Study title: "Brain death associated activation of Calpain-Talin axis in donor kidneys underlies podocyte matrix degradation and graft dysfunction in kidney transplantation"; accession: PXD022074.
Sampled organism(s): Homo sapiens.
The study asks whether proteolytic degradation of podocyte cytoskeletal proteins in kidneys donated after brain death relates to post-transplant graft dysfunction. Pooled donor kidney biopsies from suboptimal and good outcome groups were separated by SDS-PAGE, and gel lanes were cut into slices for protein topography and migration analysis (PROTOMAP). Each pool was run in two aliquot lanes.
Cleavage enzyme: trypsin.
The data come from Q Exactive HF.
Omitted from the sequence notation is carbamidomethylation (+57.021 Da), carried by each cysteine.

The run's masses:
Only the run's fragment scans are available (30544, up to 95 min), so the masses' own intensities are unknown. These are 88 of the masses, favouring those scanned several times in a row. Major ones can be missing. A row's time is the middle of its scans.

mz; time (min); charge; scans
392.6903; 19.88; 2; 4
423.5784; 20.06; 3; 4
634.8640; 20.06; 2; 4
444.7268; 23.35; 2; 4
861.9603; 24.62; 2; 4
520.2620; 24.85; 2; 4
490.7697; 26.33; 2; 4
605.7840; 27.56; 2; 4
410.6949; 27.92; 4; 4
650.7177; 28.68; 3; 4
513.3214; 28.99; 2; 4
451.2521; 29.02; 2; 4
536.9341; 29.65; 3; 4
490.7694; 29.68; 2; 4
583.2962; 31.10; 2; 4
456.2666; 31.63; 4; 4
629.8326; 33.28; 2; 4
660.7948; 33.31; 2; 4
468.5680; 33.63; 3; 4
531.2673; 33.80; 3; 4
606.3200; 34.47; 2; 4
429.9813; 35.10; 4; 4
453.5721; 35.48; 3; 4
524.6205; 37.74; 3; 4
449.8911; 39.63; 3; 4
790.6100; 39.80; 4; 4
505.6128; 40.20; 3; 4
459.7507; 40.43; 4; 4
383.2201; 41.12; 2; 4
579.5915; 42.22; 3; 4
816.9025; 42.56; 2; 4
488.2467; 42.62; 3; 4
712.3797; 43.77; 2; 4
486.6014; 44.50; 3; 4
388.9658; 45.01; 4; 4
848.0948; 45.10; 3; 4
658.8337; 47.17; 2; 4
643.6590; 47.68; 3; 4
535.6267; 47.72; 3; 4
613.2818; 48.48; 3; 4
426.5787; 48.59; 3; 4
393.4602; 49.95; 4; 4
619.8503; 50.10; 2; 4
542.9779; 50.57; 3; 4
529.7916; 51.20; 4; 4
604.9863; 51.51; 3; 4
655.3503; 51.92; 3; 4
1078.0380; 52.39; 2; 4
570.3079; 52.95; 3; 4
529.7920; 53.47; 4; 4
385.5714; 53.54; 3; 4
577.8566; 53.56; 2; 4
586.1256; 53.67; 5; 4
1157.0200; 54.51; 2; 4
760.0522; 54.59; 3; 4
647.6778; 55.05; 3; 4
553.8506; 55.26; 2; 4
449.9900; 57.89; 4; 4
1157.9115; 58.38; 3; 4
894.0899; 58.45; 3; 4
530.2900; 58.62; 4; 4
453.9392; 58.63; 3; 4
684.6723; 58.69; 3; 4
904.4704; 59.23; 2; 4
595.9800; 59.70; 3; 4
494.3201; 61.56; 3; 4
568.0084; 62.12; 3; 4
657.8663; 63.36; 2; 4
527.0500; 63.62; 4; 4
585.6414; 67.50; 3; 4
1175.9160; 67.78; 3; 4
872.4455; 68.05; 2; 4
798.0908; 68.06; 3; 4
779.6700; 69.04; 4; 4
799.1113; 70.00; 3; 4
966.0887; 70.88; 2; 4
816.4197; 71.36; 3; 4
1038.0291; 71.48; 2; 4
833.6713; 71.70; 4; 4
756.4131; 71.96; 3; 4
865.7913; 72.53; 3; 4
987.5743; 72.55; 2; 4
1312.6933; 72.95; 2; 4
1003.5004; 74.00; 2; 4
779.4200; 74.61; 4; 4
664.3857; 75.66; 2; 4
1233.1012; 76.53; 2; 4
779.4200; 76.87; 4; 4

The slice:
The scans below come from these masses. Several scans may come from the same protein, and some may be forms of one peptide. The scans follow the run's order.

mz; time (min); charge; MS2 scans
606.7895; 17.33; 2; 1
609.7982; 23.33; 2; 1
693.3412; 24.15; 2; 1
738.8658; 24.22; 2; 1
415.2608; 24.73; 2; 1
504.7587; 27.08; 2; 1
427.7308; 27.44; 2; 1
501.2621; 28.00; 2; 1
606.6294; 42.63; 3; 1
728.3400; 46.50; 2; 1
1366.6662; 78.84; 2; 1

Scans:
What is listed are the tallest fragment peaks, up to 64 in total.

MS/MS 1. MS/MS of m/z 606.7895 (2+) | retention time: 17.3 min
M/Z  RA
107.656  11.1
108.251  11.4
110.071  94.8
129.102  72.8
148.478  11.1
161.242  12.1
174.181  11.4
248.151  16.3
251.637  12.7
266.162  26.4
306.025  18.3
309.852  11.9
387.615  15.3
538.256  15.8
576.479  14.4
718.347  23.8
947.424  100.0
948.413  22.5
Possible peptides: {"HKGGDSSSGPQR": "90%"}
Source protein: Vacuolar ATPase assembly protein VMA12 (VMA12, Q8N511)
Ions assigned: imm. H 110.071, b2-H2O 248.151, b2 266.162, y11++ 538.256, y7 718.347, y10 947.424

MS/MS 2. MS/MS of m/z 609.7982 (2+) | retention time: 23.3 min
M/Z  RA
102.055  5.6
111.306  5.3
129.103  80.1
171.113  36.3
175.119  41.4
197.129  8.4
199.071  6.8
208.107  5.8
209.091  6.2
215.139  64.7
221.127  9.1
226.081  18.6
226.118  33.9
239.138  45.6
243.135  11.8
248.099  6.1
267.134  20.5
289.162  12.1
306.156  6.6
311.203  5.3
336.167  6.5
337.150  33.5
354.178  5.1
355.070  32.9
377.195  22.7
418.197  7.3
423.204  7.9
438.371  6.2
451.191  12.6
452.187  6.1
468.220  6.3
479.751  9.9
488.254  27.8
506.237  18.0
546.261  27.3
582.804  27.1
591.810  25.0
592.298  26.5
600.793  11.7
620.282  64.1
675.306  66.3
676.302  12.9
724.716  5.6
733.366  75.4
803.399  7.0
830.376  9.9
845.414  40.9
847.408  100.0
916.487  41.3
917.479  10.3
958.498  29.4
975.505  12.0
Possible peptides: {"ENKNINEAMR": "99%"}
Source protein: Ras-related protein Rab-7L1 (RAB29, O14966)
Ions assigned: a1 102.055, y1 175.119, b2-H2O 226.081, y2 306.156, b3-H2O 354.178, y3 377.195, b4-H2O 468.220, y8++ 488.254, y4 506.237, precursor-H2O++ 600.793, y5 620.282, y6 733.366, y7-NH3 830.376, y7 847.408, y8 975.505

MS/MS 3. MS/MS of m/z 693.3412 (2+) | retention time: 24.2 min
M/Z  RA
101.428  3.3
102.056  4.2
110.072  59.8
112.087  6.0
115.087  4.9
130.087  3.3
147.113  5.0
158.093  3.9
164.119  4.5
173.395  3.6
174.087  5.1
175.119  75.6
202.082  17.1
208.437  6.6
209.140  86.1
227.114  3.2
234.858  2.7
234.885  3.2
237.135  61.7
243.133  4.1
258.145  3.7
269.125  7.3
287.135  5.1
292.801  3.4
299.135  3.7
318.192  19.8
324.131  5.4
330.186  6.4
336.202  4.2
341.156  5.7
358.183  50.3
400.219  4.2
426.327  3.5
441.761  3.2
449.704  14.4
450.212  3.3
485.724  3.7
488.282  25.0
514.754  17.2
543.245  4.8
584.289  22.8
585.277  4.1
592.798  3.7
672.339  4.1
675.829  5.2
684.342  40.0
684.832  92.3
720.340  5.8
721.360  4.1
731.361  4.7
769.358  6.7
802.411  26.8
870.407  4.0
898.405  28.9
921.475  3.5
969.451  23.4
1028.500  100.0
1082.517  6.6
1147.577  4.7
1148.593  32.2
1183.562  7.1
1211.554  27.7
Possible peptides: {"NSRPEANEALER": "99%"}
Source protein: Chloride intracellular channel protein 4 (CLIC4, Q9Y696)
Ions assigned: imm. E 102.056, imm. R-NH3 112.087, y1-NH3 158.093, a2 174.087, y1 175.119, b2 202.082, int. LE 243.133, y2-NH3 287.135, a3 330.186, b3-NH3 341.156, b3 358.183, y3-NH3 400.219, b8++ 449.704, y4 488.282, y9++ 514.754, b5 584.289, y10++ 592.798, precursor-H2O++ 684.342, precursor-NH3++ 684.832, y6 731.361, b7 769.358, y7 802.411, a8 870.407, b8 898.405, b9 969.451, y9 1028.500, b10 1082.517, a11 1183.562, b11 1211.554

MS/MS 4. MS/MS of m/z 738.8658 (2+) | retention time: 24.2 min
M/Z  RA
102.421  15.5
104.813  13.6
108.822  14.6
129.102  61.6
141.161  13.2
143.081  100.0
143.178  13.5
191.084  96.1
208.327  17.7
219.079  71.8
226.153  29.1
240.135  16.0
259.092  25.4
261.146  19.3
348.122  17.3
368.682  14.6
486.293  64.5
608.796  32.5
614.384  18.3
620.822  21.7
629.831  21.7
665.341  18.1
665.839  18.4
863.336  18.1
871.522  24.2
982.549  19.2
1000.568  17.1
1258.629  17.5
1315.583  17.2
Possible peptides: {"SMEEEKEKPKLE": "99%"}
Source protein: Androgen-induced gene 1 protein (AIG1, Q9NVV5)
Ions assigned: a2 191.084, b2 219.079, int. KP 226.153, int. EE 259.092, y2 261.146, b3 348.122, y4 486.293, b10++ 608.796, y5 614.384, y10-H2O++ 620.822, y10++ 629.831, b11++ 665.341, b11++ M+1 665.839, b7 863.336, y7 871.522, y8-H2O 982.549, y8 1000.568

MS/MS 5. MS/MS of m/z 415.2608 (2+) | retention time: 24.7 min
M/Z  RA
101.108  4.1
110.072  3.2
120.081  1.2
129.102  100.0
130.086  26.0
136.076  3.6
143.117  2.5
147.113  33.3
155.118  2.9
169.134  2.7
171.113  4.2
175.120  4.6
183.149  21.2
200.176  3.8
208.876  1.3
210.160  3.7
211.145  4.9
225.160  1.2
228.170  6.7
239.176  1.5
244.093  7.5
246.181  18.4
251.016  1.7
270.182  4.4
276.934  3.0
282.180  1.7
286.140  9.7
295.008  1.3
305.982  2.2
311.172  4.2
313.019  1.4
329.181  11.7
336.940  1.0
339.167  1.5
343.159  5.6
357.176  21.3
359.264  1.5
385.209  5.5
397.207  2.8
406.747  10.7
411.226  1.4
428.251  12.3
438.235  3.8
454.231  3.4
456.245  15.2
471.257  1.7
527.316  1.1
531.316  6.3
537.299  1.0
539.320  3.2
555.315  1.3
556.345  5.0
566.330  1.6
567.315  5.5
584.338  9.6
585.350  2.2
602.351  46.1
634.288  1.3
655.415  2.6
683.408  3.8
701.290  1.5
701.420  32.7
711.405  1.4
Possible peptides: {"KVADGLVK": "99%"}
Source protein: Dynactin subunit 3 (DCTN3, O75935)
Ions assigned: a1 101.108, y1-H2O 129.102, y1-NH3 130.086, int. VA-CO 143.117, y1 147.113, int. VA 171.113, a2 200.176, b2-H2O 210.160, b2-NH3 211.145, b2 228.170, int. ADG 244.093, y2 246.181, int. GLV 270.182, b3-NH3 282.180, int. VAD 286.140, int. VADG 343.159, int. ADGL 357.176, y3 359.264, int. DGLV 385.209, b4-NH3 397.207, precursor-NH3++ 406.747, b5-NH3 454.231, b5 471.257, y5 531.316, a6 556.345, b6-H2O 566.330, b6-NH3 567.315, b6 584.338, y6 602.351, a7 655.415, b7 683.408, y7 701.420

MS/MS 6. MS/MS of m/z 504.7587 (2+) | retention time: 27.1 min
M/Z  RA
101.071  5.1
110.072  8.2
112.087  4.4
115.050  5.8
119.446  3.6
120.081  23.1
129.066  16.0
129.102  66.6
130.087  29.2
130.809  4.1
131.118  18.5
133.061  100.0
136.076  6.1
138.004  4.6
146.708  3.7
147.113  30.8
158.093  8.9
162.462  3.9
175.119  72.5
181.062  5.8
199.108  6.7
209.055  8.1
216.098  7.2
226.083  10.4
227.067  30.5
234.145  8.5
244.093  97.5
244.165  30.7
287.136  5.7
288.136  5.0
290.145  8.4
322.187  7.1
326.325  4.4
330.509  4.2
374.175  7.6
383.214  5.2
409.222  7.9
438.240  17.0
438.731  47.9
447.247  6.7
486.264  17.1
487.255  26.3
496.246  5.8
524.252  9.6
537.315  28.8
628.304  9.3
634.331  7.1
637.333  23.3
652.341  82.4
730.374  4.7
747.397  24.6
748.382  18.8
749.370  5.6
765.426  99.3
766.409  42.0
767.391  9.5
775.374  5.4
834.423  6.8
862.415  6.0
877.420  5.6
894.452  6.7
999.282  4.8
Possible peptides: {"DQIDRFSK": "99%"}
Source protein: Ras-related protein Rab-7L1 (RAB29, O14966)
Ions assigned: imm. Q 101.071, imm. R-NH3 112.087, imm. F 120.081, y1-H2O 129.102, y1-NH3 130.087, y1 147.113, a2 216.098, b2-H2O 226.083, b2-NH3 227.067, y2 234.145, b2 244.093, y6++ 383.214, y7-H2O++ 438.240, y7-NH3++ 438.731, y7++ 447.247, precursor-NH3++ 496.246, y4 537.315, b5 628.304, y5-H2O 634.331, y5 652.341, y6 765.426, b6 775.374

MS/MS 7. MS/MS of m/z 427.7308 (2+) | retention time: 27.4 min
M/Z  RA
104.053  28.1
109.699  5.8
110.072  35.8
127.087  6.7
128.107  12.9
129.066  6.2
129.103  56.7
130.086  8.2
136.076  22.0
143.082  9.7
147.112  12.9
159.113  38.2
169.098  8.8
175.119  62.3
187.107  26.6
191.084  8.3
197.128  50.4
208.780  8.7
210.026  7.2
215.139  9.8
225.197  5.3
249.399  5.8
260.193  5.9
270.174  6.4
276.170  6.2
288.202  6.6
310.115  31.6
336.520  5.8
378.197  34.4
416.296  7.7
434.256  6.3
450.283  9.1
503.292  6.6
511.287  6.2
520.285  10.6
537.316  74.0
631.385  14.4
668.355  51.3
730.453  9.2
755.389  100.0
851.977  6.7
Possible peptides: {"VSMSFKR": "98%"}
Source protein: Lysosomal-associated transmembrane protein 4A (LAPTM4A, Q15012)
Ions assigned: imm. M 104.053, a2 159.113, b2-H2O 169.098, y1 175.119, b2 187.107, int. FK 276.170, y6++ 378.197, y3 450.283, y4-NH3 520.285, y4 537.316, y5 668.355, y6 755.389

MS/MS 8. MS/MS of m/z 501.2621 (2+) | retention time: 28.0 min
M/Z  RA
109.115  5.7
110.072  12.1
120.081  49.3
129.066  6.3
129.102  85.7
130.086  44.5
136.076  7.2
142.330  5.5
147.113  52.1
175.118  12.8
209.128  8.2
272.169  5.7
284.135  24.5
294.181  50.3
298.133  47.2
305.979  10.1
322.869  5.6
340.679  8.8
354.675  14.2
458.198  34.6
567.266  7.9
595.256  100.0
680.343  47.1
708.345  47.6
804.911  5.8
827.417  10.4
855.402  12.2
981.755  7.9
Possible peptides: {"(ac)-GSRDHLFK": "80%"}
Source protein: Ras-related protein Rab-7L1 (RAB29, O14966), if the peptide is right
Ions assigned: imm. H 110.072, imm. F 120.081, y1-H2O 129.102, y1-NH3 130.086, y1 147.113, y2 294.181, b5++ 298.133, b6++ 354.675, b4 458.198, a5 567.266, b5 595.256, a6 680.343, b6 708.345, a7 827.417, b7 855.402

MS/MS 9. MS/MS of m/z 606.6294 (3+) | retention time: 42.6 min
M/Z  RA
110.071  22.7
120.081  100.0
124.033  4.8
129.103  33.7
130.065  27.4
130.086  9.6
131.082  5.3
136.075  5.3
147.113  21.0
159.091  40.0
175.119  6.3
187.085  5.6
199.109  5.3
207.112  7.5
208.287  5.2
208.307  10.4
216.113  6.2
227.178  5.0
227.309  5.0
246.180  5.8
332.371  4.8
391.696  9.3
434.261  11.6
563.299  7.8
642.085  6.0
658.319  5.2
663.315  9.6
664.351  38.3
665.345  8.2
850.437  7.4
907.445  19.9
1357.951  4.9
Possible peptides: {"FSKENGFTGWTETSVK": "99%"}
Source protein: Ras-related protein Rab-7L1 (RAB29, O14966)
Ions assigned: imm. F 120.081, y1-H2O 129.103, y1-NH3 130.086, y1 147.113, imm. W 159.091, a2 207.112, y2 246.180, y4 434.261, y5 563.299, b6 663.315, y6 664.351, y7 850.437, y8 907.445

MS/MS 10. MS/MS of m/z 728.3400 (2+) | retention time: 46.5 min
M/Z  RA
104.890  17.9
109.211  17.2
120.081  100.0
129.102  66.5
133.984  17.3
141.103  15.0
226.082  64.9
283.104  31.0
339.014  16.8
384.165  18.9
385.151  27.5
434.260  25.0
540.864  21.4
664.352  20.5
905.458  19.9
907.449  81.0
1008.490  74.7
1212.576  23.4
Relative to scan 9, the neutral mass is about 362.20 Da lighter. The peaks in common include scan 9's y4, y6 and y8.
Possible peptides: {"ENGFTGWTETSVK": "90%"}
Source protein: Ras-related protein Rab-7L1 (RAB29, O14966)
Ions assigned: imm. F 120.081, y1-H2O 129.102, b2-H2O 226.082, b3-H2O 283.104, y4 434.260, y6 664.352, y8 907.449, y9 1008.490, y11 1212.576

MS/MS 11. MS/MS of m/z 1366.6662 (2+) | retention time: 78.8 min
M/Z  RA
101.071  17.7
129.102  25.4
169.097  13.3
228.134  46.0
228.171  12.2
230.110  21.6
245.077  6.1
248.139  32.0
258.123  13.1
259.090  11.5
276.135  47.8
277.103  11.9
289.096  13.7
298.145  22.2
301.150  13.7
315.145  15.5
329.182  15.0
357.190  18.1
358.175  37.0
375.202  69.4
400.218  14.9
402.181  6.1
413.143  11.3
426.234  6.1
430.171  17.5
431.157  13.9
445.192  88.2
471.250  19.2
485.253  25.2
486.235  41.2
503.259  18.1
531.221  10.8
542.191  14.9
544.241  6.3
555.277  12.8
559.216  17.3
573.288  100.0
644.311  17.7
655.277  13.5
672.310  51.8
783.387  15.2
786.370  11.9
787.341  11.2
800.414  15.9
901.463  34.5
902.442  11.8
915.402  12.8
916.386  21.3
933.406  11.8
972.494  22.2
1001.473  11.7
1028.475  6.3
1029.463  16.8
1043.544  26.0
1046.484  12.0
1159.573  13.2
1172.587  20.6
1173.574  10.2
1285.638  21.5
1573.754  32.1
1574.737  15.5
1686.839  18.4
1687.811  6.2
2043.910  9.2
Possible peptides: {"QFVQWDELLCQLEAATQVKPAEE": "99%"}
Source protein: Dynactin subunit 3 (DCTN3, O75935)
Ions assigned: a1 101.071, int. PA 169.097, int. VQ 228.134, int. VK 228.171, int. DE 245.077, a2 248.139, b2-H2O 258.123, y2-H2O 259.090, b2 276.135, y2 277.103, int. CQ 289.096, int. ATQ 301.150, int. QW 315.145, int. TQV 329.182, b3-H2O 357.190, b3-NH3 358.175, b3 375.202, int. ATQV 400.218, int. LCQ 402.181, int. WDE-H2O 413.143, int. KPAE 426.234, int. QWD 430.171, int. WDE 431.157, y4 445.192, b4-H2O 485.253, b4-NH3 486.235, b4 503.259, int. CQLE 531.221, int. WDEL 544.241, y5-H2O 555.277, int. QWDE 559.216, y5 573.288, b5-NH3 672.310, y7-NH3 783.387, b6-NH3 787.341, y7 800.414, y8 901.463, b7-H2O 915.402, b7-NH3 916.386, b7 933.406, y9 972.494, b8-H2O 1028.475, b8-NH3 1029.463, y10 1043.544, b8 1046.484, b9 1159.573, y11 1172.587, y14 1573.754, y15 1686.839

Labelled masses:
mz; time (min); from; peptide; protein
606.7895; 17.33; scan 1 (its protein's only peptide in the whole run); HKGGDSSSGPQR; VMA12 (rests on one peptide)
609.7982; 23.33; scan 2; ENKNINEAMR; RAB29
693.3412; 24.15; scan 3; NSRPEANEALER; CLIC4
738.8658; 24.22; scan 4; SMEEEKEKPKLE; AIG1
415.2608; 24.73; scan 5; KVADGLVK; DCTN3
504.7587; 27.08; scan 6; DQIDRFSK; RAB29
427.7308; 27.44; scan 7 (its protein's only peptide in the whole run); VSMSFKR; LAPTM4A (rests on one peptide)
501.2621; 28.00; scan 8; (ac)-GSRDHLFK (uncertain); RAB29, if the peptide is right
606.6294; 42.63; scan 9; FSKENGFTGWTETSVK; RAB29
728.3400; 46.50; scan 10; ENGFTGWTETSVK; RAB29
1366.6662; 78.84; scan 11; QFVQWDELLCQLEAATQVKPAEE; DCTN3

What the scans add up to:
- Scans 2, 6, 9 and 10: 4 peptides of Ras-related protein Rab-7L1 (RAB29, O14966). These scans cover residues 137-167 of its 203 residues. Scan 8 may belong here too.
- Scans 5 and 11: 2 peptides of Dynactin subunit 3 (DCTN3, O75935). These scans cover residues 32-39 and 164-186 of its 186 residues.